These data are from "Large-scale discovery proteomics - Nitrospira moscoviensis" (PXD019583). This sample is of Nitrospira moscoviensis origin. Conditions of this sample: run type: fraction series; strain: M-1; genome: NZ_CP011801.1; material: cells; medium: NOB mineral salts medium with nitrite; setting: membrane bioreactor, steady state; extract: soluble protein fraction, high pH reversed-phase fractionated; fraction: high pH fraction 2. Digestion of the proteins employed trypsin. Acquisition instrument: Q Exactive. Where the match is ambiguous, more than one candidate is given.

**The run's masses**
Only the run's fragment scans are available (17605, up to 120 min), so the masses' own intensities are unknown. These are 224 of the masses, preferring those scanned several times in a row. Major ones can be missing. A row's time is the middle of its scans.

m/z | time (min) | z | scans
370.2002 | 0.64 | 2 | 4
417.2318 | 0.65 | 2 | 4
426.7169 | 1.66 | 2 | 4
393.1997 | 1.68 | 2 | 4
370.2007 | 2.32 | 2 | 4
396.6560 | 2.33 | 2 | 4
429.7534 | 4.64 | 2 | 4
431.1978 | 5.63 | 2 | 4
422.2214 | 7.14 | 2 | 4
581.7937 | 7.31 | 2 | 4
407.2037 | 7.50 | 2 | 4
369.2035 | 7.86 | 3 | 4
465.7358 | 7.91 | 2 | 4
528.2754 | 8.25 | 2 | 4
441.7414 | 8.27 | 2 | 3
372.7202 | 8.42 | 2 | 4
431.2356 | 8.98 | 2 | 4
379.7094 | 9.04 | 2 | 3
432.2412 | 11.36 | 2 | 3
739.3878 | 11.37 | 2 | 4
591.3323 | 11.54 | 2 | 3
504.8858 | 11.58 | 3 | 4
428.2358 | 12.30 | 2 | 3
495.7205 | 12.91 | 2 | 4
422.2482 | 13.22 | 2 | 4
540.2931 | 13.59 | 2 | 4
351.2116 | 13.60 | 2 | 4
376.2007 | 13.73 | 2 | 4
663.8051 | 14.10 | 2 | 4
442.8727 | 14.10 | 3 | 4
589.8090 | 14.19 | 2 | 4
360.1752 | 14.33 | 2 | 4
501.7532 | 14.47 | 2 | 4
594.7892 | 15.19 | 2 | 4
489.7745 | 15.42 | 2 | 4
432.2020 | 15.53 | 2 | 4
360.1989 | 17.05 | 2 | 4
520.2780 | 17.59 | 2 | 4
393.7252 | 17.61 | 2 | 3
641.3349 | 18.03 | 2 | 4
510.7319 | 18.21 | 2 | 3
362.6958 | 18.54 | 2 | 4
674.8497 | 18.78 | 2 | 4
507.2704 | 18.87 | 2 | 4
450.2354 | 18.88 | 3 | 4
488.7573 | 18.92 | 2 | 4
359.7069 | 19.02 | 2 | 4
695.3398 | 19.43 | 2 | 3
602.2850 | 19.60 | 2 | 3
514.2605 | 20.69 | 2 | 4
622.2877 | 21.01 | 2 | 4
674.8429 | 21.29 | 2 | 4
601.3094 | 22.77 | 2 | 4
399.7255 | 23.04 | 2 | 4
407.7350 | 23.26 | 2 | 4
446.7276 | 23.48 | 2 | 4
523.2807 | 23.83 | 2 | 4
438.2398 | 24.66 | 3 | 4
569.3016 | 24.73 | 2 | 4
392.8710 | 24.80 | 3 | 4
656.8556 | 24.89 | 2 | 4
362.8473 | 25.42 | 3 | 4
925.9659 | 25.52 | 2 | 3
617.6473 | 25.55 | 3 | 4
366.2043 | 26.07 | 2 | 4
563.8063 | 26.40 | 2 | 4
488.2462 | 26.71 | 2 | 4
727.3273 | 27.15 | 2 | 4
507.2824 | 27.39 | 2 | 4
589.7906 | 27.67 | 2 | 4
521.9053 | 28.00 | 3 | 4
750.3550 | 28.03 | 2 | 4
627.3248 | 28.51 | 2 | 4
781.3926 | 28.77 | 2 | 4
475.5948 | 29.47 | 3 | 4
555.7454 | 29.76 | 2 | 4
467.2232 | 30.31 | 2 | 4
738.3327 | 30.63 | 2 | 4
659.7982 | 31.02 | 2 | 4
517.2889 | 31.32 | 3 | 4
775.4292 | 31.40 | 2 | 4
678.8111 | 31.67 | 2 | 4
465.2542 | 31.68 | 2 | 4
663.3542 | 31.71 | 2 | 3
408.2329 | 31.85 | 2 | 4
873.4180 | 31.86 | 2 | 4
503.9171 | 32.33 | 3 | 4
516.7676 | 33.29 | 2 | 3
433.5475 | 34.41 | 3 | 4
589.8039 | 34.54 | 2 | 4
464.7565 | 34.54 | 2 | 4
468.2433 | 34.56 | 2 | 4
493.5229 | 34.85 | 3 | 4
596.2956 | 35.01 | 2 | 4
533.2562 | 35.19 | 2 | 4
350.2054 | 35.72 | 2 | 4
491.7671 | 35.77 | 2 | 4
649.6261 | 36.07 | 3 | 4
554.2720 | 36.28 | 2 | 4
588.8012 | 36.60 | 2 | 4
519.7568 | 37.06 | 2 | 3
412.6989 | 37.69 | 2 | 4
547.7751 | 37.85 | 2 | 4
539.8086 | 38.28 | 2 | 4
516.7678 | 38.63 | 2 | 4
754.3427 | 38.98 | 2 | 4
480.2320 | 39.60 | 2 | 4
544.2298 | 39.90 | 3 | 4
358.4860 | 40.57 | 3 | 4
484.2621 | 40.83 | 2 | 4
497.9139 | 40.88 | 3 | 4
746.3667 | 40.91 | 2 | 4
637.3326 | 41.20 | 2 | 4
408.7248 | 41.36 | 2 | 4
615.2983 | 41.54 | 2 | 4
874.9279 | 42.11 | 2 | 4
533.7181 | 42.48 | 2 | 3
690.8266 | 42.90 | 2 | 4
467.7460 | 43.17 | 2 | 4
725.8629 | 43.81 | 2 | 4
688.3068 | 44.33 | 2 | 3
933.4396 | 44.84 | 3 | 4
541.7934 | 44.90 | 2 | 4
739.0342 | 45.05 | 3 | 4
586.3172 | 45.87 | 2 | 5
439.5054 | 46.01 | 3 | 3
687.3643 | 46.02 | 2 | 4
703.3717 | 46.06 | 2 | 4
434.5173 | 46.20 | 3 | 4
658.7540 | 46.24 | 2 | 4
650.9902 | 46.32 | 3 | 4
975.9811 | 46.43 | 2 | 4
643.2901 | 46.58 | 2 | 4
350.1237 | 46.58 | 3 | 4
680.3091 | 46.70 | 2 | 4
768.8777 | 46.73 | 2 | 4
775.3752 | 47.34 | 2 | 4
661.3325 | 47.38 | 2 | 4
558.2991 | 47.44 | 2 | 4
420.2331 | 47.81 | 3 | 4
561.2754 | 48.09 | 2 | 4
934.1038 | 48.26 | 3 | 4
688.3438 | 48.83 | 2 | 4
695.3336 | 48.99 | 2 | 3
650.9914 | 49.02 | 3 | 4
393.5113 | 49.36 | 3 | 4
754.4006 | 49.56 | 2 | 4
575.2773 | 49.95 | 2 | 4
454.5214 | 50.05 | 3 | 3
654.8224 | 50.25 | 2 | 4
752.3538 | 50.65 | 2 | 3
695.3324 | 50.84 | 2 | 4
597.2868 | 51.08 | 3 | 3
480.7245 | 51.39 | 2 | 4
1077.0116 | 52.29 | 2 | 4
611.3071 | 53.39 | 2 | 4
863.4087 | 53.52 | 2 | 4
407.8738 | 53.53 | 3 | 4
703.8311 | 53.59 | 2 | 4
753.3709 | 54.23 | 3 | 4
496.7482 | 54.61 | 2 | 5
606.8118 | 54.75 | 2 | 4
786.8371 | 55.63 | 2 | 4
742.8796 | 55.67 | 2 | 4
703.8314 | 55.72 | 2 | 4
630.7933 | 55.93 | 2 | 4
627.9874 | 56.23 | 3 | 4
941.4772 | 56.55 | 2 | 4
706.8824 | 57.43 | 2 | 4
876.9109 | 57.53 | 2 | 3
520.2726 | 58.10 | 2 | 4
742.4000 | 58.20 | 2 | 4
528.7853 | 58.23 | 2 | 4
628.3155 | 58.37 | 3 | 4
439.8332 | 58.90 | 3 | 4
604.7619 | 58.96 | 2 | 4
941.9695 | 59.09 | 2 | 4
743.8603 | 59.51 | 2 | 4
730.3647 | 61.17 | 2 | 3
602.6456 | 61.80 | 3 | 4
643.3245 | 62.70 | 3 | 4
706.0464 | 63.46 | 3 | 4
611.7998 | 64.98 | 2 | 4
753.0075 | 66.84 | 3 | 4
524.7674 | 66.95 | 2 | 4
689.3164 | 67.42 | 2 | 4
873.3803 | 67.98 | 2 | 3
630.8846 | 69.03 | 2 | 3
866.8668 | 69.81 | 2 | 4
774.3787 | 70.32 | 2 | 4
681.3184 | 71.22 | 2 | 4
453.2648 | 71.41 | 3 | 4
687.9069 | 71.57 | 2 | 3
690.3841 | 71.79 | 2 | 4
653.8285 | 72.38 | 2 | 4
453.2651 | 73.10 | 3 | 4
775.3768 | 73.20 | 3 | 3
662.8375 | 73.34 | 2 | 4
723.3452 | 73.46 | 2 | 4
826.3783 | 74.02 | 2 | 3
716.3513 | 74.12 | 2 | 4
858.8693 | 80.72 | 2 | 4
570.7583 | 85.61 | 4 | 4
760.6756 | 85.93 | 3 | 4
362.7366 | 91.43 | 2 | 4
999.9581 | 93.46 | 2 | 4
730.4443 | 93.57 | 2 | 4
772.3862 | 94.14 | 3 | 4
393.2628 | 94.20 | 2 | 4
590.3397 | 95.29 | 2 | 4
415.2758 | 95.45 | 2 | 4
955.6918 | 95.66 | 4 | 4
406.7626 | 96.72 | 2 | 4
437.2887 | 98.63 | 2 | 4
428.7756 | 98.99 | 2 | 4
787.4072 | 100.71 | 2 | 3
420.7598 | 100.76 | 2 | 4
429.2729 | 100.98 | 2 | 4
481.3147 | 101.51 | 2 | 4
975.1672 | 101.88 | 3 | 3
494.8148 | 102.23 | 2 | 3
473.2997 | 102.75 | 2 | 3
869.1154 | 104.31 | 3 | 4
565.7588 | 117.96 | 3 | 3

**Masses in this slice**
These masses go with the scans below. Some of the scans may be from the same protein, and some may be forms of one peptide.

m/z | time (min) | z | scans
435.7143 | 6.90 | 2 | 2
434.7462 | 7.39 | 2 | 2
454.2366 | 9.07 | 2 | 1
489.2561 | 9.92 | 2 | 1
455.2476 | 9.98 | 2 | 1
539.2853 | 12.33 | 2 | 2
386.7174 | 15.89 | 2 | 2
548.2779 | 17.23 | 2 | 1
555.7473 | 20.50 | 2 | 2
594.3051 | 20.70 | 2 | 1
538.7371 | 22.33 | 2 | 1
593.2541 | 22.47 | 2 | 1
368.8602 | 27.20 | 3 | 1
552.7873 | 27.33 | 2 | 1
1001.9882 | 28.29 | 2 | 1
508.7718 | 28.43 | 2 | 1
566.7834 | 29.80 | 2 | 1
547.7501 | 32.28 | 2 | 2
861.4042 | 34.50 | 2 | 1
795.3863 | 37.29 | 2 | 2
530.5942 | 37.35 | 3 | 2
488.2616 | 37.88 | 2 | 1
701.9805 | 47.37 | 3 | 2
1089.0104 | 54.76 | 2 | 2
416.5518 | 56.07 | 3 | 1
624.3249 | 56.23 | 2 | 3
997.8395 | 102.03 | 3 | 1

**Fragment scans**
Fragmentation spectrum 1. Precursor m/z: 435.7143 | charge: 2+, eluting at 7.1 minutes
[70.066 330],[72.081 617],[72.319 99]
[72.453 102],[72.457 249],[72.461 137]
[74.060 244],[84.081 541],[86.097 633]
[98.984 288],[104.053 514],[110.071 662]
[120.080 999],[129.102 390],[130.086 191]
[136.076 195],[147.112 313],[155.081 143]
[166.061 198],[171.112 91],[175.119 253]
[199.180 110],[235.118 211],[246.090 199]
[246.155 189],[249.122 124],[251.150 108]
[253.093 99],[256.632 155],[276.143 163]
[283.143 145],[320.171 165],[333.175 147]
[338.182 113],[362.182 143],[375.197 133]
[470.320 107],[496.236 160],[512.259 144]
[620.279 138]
Marked peaks:
175.119: y1 +R
246.155: y2 +A
375.197: y3 +E
512.259: y4 +H
256.632: y4^2
246.090: b2 +MN
496.236: b4 +LH
86.097: Imm-L/I
104.053: Imm-M
110.071: Imm-H
Shortlist: {"MNLHEAR": 0.98}

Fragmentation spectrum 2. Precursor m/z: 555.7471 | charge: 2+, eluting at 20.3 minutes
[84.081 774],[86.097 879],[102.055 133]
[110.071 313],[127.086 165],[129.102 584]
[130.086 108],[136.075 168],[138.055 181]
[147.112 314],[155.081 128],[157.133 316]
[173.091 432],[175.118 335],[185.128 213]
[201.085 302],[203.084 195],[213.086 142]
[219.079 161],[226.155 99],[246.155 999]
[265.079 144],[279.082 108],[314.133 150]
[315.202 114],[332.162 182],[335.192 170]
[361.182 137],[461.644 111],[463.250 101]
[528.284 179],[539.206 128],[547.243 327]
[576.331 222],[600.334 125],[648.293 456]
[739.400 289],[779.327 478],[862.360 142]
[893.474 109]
Marked peaks:
175.118: y1 +R
246.155: y2 +A
361.182: y3 +D
547.243: y5 +GE
648.293: y6 +T
779.327: y7 +M
185.128: b2 +LA
332.162: b3 +M(+15.99)
157.133: a2
219.079: AM(+15.99) internal
279.082: M(+15.99)M internal
86.097: Imm-L/I
102.055: Imm-E
Shortlist: {"LAM(+15.99)MTGEDAR": 0.99}

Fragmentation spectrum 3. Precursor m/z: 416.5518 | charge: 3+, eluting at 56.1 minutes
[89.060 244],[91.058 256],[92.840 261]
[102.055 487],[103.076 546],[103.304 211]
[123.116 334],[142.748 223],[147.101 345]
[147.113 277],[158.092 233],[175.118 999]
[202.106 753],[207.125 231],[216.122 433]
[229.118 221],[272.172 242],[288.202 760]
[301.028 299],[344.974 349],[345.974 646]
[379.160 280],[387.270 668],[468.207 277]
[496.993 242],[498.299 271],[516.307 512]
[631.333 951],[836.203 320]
Marked peaks:
175.118: y1 +R
288.202: y2 +L
387.270: y3 +V
516.307: y4 +E
631.333: y5 +D
158.092: y1-NH3
498.299: y4-H2O
102.055: a1
229.118: LD internal
Shortlist: {"ETTTALDEVLR": 0.99}

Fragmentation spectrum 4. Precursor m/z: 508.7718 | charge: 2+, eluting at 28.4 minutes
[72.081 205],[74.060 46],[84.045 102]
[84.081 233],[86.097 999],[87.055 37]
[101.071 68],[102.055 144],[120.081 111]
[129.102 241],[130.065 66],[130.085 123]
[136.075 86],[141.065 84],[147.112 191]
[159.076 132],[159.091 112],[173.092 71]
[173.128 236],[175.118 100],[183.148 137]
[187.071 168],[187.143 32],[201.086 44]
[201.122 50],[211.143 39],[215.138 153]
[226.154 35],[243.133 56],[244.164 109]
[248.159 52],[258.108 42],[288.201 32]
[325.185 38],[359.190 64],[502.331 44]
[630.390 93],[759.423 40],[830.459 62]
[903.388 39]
Marked peaks:
175.118: y1 +R
288.201: y2 +L
502.331: y4 +TL
630.390: y5 +Q
759.423: y6 +E
830.459: y7 +A
187.071: b2 +GE
258.108: b3 +A
159.076: a2
74.060: Imm-T
84.045: Imm-E-H2O
86.097: Imm-L/I
101.071: Imm-Q
102.055: Imm-E
Shortlist: {"GEAEQTLLR": 0.99}

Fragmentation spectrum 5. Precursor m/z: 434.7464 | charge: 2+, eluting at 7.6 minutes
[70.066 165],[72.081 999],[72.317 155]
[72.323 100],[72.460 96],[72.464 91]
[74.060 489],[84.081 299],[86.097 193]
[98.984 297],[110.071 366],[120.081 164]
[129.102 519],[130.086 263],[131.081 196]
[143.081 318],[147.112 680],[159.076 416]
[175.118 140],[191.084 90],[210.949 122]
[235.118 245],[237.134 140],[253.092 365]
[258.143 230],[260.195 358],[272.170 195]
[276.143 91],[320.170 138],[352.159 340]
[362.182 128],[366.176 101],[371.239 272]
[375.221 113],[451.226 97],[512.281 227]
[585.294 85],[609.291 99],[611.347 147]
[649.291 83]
Marked peaks:
147.112: y1 +K
260.195: y2 +I
375.221: y3 +D
512.281: y4 +H
611.347: y5 +V
159.076: b2 +TG
258.143: b3 +V
609.291: b6 +VHD
129.102: y1-H2O
130.086: y1-NH3
74.060: a1
131.081: a2
237.134: VH internal
253.092: HD internal
352.159: VHD internal
366.176: HDI internal
451.226: VVHD internal
72.081: Imm-V
84.081: Imm-K-NH3
86.097: Imm-L/I
110.071: Imm-H
Shortlist: {"TGVVHDIK": 0.99}

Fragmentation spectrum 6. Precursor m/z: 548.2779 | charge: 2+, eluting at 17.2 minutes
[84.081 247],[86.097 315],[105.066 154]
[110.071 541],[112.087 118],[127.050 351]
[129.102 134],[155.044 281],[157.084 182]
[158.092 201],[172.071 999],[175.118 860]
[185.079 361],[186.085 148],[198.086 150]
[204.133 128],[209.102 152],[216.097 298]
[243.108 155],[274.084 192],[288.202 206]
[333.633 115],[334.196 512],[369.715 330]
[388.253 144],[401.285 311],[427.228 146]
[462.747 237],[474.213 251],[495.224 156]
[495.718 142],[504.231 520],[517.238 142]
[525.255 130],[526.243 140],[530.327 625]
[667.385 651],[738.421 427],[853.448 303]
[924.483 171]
Marked peaks:
175.118: y1 +R
288.202: y2 +L
401.285: y3 +I
530.327: y4 +E
667.385: y5 +H
334.196: y5^2
738.421: y6 +A
369.715: y6^2
853.448: y7 +D
427.228: y7^2
924.483: y8 +A
462.747: y8^2
172.071: b2 +GN
243.108: b3 +A
158.092: y1-NH3
155.044: b2-NH3
186.085: NA internal
209.102: AH internal
86.097: Imm-L/I
110.071: Imm-H
112.087: Imm-R-NH3
Shortlist: {"GNADAHEILR": 0.99}

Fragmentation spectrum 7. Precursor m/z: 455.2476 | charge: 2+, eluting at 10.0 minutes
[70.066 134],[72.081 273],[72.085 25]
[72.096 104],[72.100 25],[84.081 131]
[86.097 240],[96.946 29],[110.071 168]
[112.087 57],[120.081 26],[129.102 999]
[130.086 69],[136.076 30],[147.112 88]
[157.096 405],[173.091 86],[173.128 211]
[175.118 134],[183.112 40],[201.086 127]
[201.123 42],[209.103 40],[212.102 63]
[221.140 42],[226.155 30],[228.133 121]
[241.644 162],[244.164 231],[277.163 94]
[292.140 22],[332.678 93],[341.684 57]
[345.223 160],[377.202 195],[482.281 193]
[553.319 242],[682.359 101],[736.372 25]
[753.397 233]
Marked peaks:
175.118: y1 +R
345.223: y3 +GL
482.281: y4 +H
241.644: y4^2
553.319: y5 +A
277.163: y5^2
682.359: y6 +E
341.684: y6^2
753.397: y7 +A
377.202: y7^2
157.096: b2 +GV
228.133: b3 +A
332.678: y6-H2O^2
736.372: y7-NH3
129.102: a2
173.091: AE-CO internal
201.086: AE internal
209.103: AH internal
72.081: Imm-V
86.097: Imm-L/I
110.071: Imm-H
112.087: Imm-R-NH3
Shortlist: {"GVAEAHGLR": 0.99}

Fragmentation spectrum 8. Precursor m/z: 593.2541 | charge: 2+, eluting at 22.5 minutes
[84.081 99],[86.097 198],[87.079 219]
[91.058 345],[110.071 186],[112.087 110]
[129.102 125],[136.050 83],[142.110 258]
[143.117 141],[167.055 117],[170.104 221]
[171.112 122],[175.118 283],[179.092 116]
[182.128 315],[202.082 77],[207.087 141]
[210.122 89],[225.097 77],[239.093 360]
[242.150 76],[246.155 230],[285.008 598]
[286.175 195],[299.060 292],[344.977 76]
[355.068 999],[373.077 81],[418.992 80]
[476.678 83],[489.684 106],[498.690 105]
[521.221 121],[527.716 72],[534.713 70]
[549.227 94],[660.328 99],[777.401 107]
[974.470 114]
Marked peaks: nothing assigned
Shortlist: no reliable match

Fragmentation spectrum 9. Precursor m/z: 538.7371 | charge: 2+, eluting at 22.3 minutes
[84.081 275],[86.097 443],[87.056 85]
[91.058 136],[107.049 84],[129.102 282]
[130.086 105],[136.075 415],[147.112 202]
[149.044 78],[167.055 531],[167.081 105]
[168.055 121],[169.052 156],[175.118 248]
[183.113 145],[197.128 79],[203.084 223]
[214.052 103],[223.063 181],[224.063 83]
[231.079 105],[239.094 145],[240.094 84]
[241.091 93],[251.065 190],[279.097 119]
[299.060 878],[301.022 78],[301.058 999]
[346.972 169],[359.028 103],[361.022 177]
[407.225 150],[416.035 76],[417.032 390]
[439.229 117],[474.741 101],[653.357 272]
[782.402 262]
Marked peaks:
175.118: y1 +R
439.229: y3 +YT
653.357: y5 +IT
782.402: y6 +E
231.079: b2-CH4SO
86.097: Imm-L/I
136.075: Imm-Y
Shortlist: {"M(+15.99)M(+15.99)EITYTR": 0.99}

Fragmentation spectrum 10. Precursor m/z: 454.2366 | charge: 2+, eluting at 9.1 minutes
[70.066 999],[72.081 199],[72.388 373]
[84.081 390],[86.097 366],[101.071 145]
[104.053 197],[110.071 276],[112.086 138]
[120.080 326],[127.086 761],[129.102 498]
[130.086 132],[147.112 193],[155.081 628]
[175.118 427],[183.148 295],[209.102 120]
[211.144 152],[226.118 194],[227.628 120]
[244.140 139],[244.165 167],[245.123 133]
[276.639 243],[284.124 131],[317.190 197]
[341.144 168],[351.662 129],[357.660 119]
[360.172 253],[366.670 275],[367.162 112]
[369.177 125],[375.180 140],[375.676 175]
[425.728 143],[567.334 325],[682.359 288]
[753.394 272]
Marked peaks:
175.118: y1 +R
317.190: y3 +AA
227.628: y4^2 +H
567.334: y5 +I
682.359: y6 +D
753.394: y7 +A
425.728: y8^2 +P
155.081: b2 +GP
226.118: b3 +A
341.144: b4 +D
127.086: a2
209.102: HA internal
284.124: PAD internal
70.066: Imm-P
86.097: Imm-L/I
110.071: Imm-H
112.086: Imm-R-NH3
Shortlist: {"GPADIHAAR": 0.99}

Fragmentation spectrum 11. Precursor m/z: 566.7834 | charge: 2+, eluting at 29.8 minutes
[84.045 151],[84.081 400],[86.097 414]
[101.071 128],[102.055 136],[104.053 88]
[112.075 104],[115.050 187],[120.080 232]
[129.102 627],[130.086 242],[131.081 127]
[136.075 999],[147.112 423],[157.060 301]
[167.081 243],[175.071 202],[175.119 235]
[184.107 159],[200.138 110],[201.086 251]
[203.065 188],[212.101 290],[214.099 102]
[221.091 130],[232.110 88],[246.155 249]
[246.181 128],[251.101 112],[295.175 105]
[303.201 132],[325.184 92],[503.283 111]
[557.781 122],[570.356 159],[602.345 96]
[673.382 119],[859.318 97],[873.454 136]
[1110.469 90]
Marked peaks:
147.112: y1 +K
246.181: y2 +V
303.201: y3 +G
503.283: y5 +AE
602.345: y6 +V
673.382: y7 +A
873.454: y9 +AE
129.102: y1-H2O
130.086: y1-NH3
101.071: a1
232.110: a2
557.781: p-H2O^2
84.045: Imm-E-H2O
84.081: Imm-K-NH3
102.055: Imm-E
104.053: Imm-M
Shortlist: {"QMAEAVAEGVK": 0.99}

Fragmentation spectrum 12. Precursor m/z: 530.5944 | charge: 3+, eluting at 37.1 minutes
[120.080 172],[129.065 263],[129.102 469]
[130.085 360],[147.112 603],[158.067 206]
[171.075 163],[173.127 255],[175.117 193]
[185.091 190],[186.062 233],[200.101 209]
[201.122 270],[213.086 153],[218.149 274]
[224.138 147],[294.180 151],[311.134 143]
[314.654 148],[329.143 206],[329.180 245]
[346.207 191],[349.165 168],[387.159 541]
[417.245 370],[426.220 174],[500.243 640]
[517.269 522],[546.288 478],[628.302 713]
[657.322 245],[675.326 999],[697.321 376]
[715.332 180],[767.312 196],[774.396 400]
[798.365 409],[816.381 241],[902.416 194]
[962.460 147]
Marked peaks:
147.112: y1 +K
218.149: y2 +A
346.207: y3 +Q
417.245: y4 +A
546.288: y5 +E
675.326: y6 +E
774.396: y7 +V
387.159: b3 +DRD
500.243: b4 +L
628.302: b5 +Q
314.654: b5^2
715.332: b6 +S
816.381: b7 +T
129.102: y1-H2O
130.085: y1-NH3
201.122: y2-NH3
329.180: y3-NH3
657.322: y6-H2O
697.321: b6-H2O
349.165: b6-H2O^2
798.365: b7-H2O
200.101: AQ internal
311.134: EAQ-H2O internal
329.143: EAQ internal
Shortlist: {"DRDLQSTVEEAQAK": 0.99}

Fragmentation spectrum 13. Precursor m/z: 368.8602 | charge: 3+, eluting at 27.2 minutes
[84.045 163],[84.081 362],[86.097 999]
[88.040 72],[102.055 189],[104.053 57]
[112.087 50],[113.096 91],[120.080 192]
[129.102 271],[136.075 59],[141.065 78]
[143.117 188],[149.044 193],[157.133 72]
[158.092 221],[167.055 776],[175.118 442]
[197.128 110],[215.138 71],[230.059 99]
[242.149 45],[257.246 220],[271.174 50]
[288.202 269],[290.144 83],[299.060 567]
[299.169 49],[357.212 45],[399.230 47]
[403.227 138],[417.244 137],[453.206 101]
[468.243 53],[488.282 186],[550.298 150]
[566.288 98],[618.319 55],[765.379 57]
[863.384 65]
Marked peaks:
175.118: y1 +R
288.202: y2 +L
417.244: y3 +E
488.282: y4 +A
863.384: y7 +DME
357.212: b3 +IKD
158.092: y1-NH3
271.174: y2-NH3
399.230: y3-H2O
84.045: Imm-E-H2O
84.081: Imm-K-NH3
86.097: Imm-L/I
88.040: Imm-D
102.055: Imm-E
104.053: Imm-M
112.087: Imm-R-NH3
Shortlist: {"IKDMEAELR": 0.99}

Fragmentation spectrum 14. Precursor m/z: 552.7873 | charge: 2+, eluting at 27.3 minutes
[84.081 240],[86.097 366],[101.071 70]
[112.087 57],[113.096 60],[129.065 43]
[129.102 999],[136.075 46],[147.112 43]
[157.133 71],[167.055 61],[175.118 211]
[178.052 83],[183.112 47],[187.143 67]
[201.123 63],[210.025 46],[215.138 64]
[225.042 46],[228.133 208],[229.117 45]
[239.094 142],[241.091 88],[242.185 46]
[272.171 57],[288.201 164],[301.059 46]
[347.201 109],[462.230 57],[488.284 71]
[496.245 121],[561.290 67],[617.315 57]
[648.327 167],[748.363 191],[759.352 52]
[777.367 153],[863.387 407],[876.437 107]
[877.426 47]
Same neutral mass as scan 13, in a different charge state and at about the same time. The peaks in common include scan 13's y1, y2, y4 and y7.
Marked peaks:
175.118: y1 +R
288.201: y2 +L
488.284: y4 +AE
748.363: y6 +ME
863.387: y7 +D
496.245: y8^2 +K
242.185: b2 +IK
84.081: Imm-K-NH3
86.097: Imm-L/I
112.087: Imm-R-NH3
Shortlist: {"IKDMEAELR": 0.99}

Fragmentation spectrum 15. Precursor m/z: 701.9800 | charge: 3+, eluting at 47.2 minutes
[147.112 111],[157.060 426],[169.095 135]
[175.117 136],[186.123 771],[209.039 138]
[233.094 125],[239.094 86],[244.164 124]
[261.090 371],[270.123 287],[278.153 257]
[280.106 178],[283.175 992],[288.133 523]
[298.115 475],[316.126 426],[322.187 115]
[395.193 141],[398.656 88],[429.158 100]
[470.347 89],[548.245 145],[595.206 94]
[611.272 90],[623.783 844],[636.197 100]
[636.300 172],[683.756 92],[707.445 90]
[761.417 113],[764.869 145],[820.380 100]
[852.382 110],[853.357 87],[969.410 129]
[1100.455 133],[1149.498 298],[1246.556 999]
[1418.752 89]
Marked peaks:
147.112: y1 +K
278.153: y2 +M
636.300: y6
852.382: y8 +SE
1149.498: y11 +PAE
1246.556: y12 +P
623.783: y12^2
764.869: y15^2 +PGK
316.126: b2 +EW
820.380: y16-H2O^2
298.115: b2-H2O
429.158: b3-H2O
288.133: a2
169.095: PA internal
186.123: GK internal
233.094: ME-CO internal
261.090: ME internal
283.175: PGK internal
395.193: PPAE internal
Shortlist: {"EWMEPGKPPAESEGTAEMK": 0.90}

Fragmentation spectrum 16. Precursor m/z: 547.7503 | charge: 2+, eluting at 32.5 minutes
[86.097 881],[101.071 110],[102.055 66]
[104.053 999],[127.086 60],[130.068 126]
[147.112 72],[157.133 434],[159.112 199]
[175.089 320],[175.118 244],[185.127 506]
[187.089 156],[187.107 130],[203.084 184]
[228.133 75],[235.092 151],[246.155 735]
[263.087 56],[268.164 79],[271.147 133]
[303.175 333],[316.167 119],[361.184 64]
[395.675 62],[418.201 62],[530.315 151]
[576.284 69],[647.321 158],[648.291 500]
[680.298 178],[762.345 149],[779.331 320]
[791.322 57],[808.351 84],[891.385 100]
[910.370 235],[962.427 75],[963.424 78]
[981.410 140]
Against scan 2, this peptide measures about 15.99 Da lighter. The peaks in common include that scan's b2, y1, y2, y3, y6 and y7. Moved by the same mass: scan 2's b3 to 316.167.
Marked peaks:
175.118: y1 +R
246.155: y2 +A
361.184: y3 +D
648.291: y6 +TGE
779.331: y7 +M
910.370: y8 +M
981.410: y9 +A
185.127: b2 +LA
316.167: b3 +M
157.133: a2
175.089: AM-CO internal
203.084: AM internal
235.092: MM-CO internal
263.087: MM internal
86.097: Imm-L/I
102.055: Imm-E
104.053: Imm-M
Shortlist: {"LAMMTGEDAR": 0.99}

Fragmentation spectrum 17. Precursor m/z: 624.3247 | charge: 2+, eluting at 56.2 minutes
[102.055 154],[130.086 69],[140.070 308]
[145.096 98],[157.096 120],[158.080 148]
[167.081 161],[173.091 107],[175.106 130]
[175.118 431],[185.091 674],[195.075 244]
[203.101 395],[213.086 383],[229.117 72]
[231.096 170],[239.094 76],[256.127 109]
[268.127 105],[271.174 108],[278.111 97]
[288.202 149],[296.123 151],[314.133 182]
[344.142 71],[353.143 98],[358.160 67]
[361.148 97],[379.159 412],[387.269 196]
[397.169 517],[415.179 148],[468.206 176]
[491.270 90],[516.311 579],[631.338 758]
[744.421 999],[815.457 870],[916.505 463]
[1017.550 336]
The same neutral mass as scan 3, in a different charge state and at about the same time. Shared peaks include that scan's y1, y2, y3, y4 and y5.
Marked peaks:
175.118: y1 +R
288.202: y2 +L
387.269: y3 +V
516.311: y4 +E
631.338: y5 +D
744.421: y6 +L
815.457: y7 +A
916.505: y8 +T
1017.550: y9 +T
231.096: b2 +ET
271.174: y2-NH3
213.086: b2-H2O
314.133: b3-H2O
415.179: b4-H2O
102.055: a1
203.101: a2
145.096: TA-CO internal
173.091: TA internal
229.117: LD internal
344.142: DEV internal
358.160: LDE internal
Shortlist: {"ETTTALDEVLR": 0.99}

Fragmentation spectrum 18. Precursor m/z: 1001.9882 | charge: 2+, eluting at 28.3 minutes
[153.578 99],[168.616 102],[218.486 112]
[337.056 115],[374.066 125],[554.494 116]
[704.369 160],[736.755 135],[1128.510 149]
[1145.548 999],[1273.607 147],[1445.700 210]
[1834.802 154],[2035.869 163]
Marked peaks:
704.369: y6
1145.548: y10
1273.607: y11 +Q
1445.700: y13 +TA
1128.510: y10-NH3
Shortlist: {"LNTAGTTAQPENTTNNTVR": 0.60}

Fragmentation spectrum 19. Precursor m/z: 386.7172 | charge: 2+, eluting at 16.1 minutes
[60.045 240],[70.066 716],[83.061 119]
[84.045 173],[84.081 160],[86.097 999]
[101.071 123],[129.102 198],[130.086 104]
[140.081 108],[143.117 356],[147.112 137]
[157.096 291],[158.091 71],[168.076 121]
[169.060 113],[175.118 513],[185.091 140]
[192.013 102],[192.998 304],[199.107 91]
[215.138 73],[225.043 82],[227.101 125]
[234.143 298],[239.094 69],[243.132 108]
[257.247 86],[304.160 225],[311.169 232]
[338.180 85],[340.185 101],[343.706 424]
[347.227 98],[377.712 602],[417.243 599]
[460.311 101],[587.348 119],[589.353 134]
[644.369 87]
Marked peaks:
175.118: y1 +R
304.160: y2 +E
417.243: y3 +L
587.348: y5 +GI
644.369: y6 +G
168.076: b2-H2O
169.060: b2-NH3
338.180: b4-H2O
101.071: a1
158.091: a2
377.712: p-H2O^2
215.138: LE-CO internal
243.132: LE internal
84.045: Imm-E-H2O
86.097: Imm-L/I
Shortlist: {"QGGILER": 0.99}

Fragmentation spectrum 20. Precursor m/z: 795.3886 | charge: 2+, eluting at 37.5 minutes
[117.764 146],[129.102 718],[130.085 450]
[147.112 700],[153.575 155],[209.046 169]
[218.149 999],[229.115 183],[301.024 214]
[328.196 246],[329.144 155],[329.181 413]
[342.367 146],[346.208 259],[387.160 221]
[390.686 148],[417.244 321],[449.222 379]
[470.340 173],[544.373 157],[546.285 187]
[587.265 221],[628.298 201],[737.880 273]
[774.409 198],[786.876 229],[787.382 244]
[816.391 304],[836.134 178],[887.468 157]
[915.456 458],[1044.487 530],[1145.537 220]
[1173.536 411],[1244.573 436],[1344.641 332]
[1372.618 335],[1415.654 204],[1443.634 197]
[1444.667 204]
Same neutral mass as scan 12, in a different charge state and at about the same time. Shared peaks include that scan's b5, b7, y1, y2, y3, y4, y5 and y7.
Marked peaks:
147.112: y1 +K
218.149: y2 +A
346.208: y3 +Q
417.244: y4 +A
546.285: y5 +E
774.409: y7 +VE
737.880: y13^2
387.160: b3 +DRD
628.298: b5 +LQ
816.391: b7 +ST
915.456: b8 +V
1044.487: b9 +E
1173.536: b10 +E
587.265: b10^2
1244.573: b11 +A
1372.618: b12 +Q
129.102: y1-H2O
130.085: y1-NH3
328.196: y3-H2O
329.181: y3-NH3
449.222: b8-H2O^2
1145.537: a10
1344.641: a12
786.876: p-NH3^2
229.115: DL internal
329.144: EAQ internal
787.382: p-NH3^2 13C
Shortlist: {"DRDLQSTVEEAQAK": 0.99}

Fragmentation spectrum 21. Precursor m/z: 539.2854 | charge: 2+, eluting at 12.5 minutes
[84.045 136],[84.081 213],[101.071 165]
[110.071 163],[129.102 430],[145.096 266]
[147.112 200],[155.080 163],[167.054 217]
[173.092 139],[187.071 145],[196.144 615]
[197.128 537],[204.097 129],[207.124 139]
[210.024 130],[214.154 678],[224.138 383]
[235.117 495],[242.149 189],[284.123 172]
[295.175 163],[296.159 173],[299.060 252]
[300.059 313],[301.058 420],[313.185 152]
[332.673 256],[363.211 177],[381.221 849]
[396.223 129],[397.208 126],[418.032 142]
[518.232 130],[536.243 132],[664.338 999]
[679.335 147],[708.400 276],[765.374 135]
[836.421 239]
Marked peaks:
147.112: y1 +K
381.221: y3 +PH
664.338: y6 +PGE
332.673: y6^2
836.421: y8 +AT
242.149: b2 +QL
313.185: b3 +A
129.102: y1-H2O
363.211: y3-H2O
224.138: b2-H2O
295.175: b3-H2O
296.159: b3-NH3
396.223: b4-H2O
397.208: b4-NH3
679.335: b7-H2O
101.071: a1
214.154: a2
145.096: AT-CO internal
155.080: PG internal
173.092: AT internal
187.071: GE internal
207.124: PH-CO internal
235.117: PH internal
284.123: PGE internal
518.232: PGEPH internal
84.045: Imm-E-H2O
84.081: Imm-K-NH3
110.071: Imm-H
Shortlist: {"QLATPGEPHK": 0.99}

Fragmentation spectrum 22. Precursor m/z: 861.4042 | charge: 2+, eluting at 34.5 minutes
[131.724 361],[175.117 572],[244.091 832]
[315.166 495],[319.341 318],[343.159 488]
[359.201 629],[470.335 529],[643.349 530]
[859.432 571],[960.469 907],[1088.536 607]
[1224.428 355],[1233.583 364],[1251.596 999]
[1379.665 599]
Marked peaks:
175.117: y1 +R
359.201: y3 +SP
643.349: y6 +GQV
859.432: y8 +SE
960.469: y9 +T
1088.536: y10 +Q
1251.596: y11 +Y
1379.665: y12 +Q
244.091: b3 +GDA
343.159: b4 +V
1233.583: y11-H2O
315.166: a4
Shortlist: {"GDAVQYQTSEGQVSPR": 0.99}

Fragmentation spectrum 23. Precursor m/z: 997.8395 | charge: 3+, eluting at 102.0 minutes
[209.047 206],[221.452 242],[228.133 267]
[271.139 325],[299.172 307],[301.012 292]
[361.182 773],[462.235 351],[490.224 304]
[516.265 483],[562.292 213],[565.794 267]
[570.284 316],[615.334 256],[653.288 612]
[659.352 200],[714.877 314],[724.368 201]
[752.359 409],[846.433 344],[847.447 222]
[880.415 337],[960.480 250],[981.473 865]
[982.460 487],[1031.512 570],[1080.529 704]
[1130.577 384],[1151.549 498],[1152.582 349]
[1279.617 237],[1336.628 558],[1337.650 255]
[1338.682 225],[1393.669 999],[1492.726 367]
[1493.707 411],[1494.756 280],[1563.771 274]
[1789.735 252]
Marked peaks:
361.182: y3 +GER
490.224: y4 +E
653.288: y5 +Y
752.359: y6 +V
880.415: y7 +Q
981.473: y8 +T
1080.529: y9 +V
1151.549: y10 +A
1279.617: y11 +Q
1336.628: y12 +G
1393.669: y13 +G
1492.726: y14 +V
1563.771: y15 +A
462.235: b4
846.433: b8
960.480: b9 +N
1031.512: b10 +A
1130.577: b11 +V
228.133: QV internal
271.139: QAA internal
299.172: GLQ internal
Shortlist: {"YGLQVADVNAVVQAAVGGQAVTQVYEGER": 0.99}

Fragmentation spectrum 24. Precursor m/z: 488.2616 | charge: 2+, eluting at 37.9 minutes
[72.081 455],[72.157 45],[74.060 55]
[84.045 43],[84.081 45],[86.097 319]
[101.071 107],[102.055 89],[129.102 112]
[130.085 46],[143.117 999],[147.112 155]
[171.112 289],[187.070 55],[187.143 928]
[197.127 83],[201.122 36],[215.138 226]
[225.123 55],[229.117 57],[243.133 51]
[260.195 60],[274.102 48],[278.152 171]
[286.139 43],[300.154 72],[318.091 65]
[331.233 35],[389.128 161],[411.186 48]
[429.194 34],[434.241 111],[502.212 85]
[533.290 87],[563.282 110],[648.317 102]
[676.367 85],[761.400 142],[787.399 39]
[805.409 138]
Marked peaks:
147.112: y1 +K
278.152: y2 +M
434.241: y4 +GV
563.282: y5 +E
676.367: y6 +I
805.409: y7 +E
171.112: b2 +AV
300.154: b3 +E
129.102: y1-H2O
130.085: y1-NH3
787.399: y7-H2O
143.117: a2
187.070: EG internal
201.122: VE-CO internal
215.138: EI-CO internal
225.123: EI-H2O internal
229.117: VE internal
243.133: EI internal
286.139: EGV internal
429.194: EIEG internal
72.081: Imm-V
84.045: Imm-E-H2O
84.081: Imm-K-NH3
86.097: Imm-L/I
102.055: Imm-E
Shortlist: {"AVEIEGVMK": 0.99}

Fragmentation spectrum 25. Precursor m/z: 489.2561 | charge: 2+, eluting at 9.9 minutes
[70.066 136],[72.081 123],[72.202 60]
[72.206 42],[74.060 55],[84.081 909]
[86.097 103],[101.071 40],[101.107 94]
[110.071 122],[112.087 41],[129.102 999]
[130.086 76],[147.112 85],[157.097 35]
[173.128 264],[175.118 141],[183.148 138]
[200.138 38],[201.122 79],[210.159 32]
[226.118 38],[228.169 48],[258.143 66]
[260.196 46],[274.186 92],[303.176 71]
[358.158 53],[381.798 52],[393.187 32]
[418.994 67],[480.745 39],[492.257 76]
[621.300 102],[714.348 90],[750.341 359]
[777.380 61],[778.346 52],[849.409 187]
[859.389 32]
Marked peaks:
175.118: y1 +R
393.187: y3 +MS
492.257: y4 +V
621.300: y5 +E
750.341: y6 +E
849.409: y7 +V
228.169: b2 +KV
210.159: b2-H2O
101.107: a1
480.745: p-NH3^2
358.158: VEE internal
72.081: Imm-V
84.081: Imm-K-NH3
112.087: Imm-R-NH3
Shortlist: {"KVEEVMSR": 0.99}

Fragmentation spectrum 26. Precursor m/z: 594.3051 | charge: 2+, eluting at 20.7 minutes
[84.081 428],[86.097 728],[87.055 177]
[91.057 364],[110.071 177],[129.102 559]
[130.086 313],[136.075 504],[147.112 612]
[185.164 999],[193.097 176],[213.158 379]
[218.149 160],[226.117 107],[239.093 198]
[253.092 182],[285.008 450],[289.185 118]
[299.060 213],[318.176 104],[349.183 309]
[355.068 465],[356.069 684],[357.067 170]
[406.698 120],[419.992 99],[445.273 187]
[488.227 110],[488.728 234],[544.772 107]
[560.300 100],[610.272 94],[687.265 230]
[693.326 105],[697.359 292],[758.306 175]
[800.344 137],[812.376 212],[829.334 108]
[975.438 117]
Marked peaks:
147.112: y1 +K
218.149: y2 +A
289.185: y3 +A
445.273: y5 +GV
560.300: y6 +D
697.359: y7 +H
349.183: y7^2
406.698: y8^2 +D
975.438: y9 +Y
488.227: y9^2
544.772: y10^2 +L
213.158: b2 +VL
129.102: y1-H2O
130.086: y1-NH3
185.164: a2
253.092: DH internal
84.081: Imm-K-NH3
86.097: Imm-L/I
110.071: Imm-H
136.075: Imm-Y
Shortlist: {"VLYDHDGVAAK": 0.99}

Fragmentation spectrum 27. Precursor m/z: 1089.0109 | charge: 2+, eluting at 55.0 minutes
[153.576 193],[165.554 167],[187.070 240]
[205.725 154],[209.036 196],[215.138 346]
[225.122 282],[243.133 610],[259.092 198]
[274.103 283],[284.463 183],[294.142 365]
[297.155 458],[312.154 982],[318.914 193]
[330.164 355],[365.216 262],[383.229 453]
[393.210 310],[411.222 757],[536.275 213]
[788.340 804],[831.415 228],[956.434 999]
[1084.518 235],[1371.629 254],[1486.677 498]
Marked peaks:
788.340: y8
956.434: y10 +PA
1084.518: y11 +K
1371.629: y14 +DTA
1486.677: y15 +D
243.133: b2 +EL
330.164: b3 +S
259.092: y2-H2O
225.122: b2-H2O
312.154: b3-H2O
411.222: b4-H2O
215.138: a2
187.070: GE internal
274.103: SGE internal
297.155: PAQ internal
Shortlist: {"ELSVYVDDTAKPAPAQASGEE": 0.90}

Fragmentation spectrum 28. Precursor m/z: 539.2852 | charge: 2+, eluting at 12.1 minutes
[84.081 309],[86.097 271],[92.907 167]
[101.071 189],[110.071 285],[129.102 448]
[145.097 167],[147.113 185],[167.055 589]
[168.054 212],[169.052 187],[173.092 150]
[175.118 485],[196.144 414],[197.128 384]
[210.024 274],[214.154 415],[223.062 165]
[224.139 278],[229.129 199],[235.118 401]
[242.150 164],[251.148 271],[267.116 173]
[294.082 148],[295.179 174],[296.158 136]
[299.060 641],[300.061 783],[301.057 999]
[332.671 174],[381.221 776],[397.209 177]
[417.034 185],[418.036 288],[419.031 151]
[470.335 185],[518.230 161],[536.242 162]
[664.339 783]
Same precursor as scan 21 and at about the same time. The peaks in common include scan 21's b2, y1, y3, y6 and y6^2.
Marked peaks:
147.113: y1 +K
381.221: y3 +PH
664.339: y6 +PGE
332.671: y6^2
242.150: b2 +QL
129.102: y1-H2O
224.139: b2-H2O
295.179: b3-H2O
296.158: b3-NH3
397.209: b4-NH3
101.071: a1
214.154: a2
518.230: PGEPH internal
84.081: Imm-K-NH3
86.097: Imm-L/I
110.071: Imm-H
Shortlist: {"QLATPGEPHK": 0.90}

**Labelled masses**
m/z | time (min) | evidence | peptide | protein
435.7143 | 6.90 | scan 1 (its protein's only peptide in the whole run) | MNLHEAR | Uncharacterized protein (A0A0K2GD26) (rests on one peptide)
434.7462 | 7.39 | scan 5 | TGVVHDIK | EfeO-type cupredoxin-like domain-containing protein (A0A0K2GHR1)
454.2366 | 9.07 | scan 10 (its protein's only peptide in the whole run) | GPADIHAAR | pyk (rests on one peptide)
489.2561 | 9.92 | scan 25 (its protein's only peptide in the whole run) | KVEEVMSR | CBS domain-containing protein (A0A0K2GAE2) (rests on one peptide)
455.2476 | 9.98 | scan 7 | GVAEAHGLR | ald
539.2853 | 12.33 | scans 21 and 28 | QLATPGEPHK | DUF1579 domain-containing protein (A0A0K2G7H0)
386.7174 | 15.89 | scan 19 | QGGILER | rplX
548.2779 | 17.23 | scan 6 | GNADAHEILR | Polymerase nucleotidyl transferase domain-containing protein (A0A0K2GAX1)
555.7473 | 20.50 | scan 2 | LAM(+15.99)MTGEDAR | rpoZ
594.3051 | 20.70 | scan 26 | VLYDHDGVAAK | Polymerase nucleotidyl transferase domain-containing protein (A0A0K2GAX1)
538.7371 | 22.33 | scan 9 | M(+15.99)M(+15.99)EITYTR | DUF1579 domain-containing protein (A0A0K2G7H0)
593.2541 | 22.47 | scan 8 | unlabelled | -
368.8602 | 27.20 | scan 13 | IKDMEAELR | serS
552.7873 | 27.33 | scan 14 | IKDMEAELR | serS
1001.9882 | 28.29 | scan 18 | LNTAGTTAQPENTTNNTVR (uncertain) | Putative TonB-dependent siderophore receptor (A0A0K2GG49), if the peptide is right
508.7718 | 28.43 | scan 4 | GEAEQTLLR | Formimidoyltransferase-cyclodeaminase (A0A0K2GIX2)
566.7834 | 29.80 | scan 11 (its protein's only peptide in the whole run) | QMAEAVAEGVK | wrbA (rests on one peptide)
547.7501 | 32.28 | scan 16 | LAMMTGEDAR | rpoZ
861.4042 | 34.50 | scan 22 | GDAVQYQTSEGQVSPR | Putative TonB-dependent siderophore receptor (A0A0K2GG49)
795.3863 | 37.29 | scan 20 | DRDLQSTVEEAQAK | Putative Heavy metal efflux pump, CzcA family, Acriflavine resistance protein B (A0A0K2GCY9)
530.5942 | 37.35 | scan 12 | DRDLQSTVEEAQAK | Putative Heavy metal efflux pump, CzcA family, Acriflavine resistance protein B (A0A0K2GCY9)
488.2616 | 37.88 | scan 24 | AVEIEGVMK | Putative Heavy metal efflux pump, CzcA family, Acriflavine resistance protein B (A0A0K2GCY9)
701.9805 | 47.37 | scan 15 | EWMEPGKPPAESEGTAEMK | DUF1579 domain-containing protein (A0A0K2G7H0)
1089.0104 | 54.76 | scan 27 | ELSVYVDDTAKPAPAQASGEE | rpoZ
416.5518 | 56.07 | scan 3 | ETTTALDEVLR | rpoZ
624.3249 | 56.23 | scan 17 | ETTTALDEVLR | rpoZ
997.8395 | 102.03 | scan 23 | YGLQVADVNAVVQAAVGGQAVTQVYEGER | Putative Heavy metal efflux pump, CzcA family, Acriflavine resistance protein B (A0A0K2GCY9)

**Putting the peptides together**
- Scans 2, 3, 16, 17 and 27: 3 peptides of DNA-directed RNA polymerase subunit omega (rpoZ, A0A0K2GC18). These scans cover residues 48-58, 87-96 and 101-121 of its 121 residues.
- Scans 6 and 26: 2 peptides of Polymerase nucleotidyl transferase domain-containing protein (NITMOv2_1696, A0A0K2GAX1). These scans cover residues 83-92 and 127-137 of its 260 residues.
- Scans 9, 15, 21 and 28: 3 peptides of DUF1579 domain-containing protein (NITMOv2_0449, A0A0K2G7H0). These scans cover residues 42-51, 66-84 and 194-201 of its 203 residues.
- Scans 12, 20, 23 and 24: 3 peptides of Putative Heavy metal efflux pump, CzcA family, Acriflavine resistance protein B (NITMOv2_2410, A0A0K2GCY9). These scans cover residues 684-692, 723-751 and 817-830 of its 1025 residues.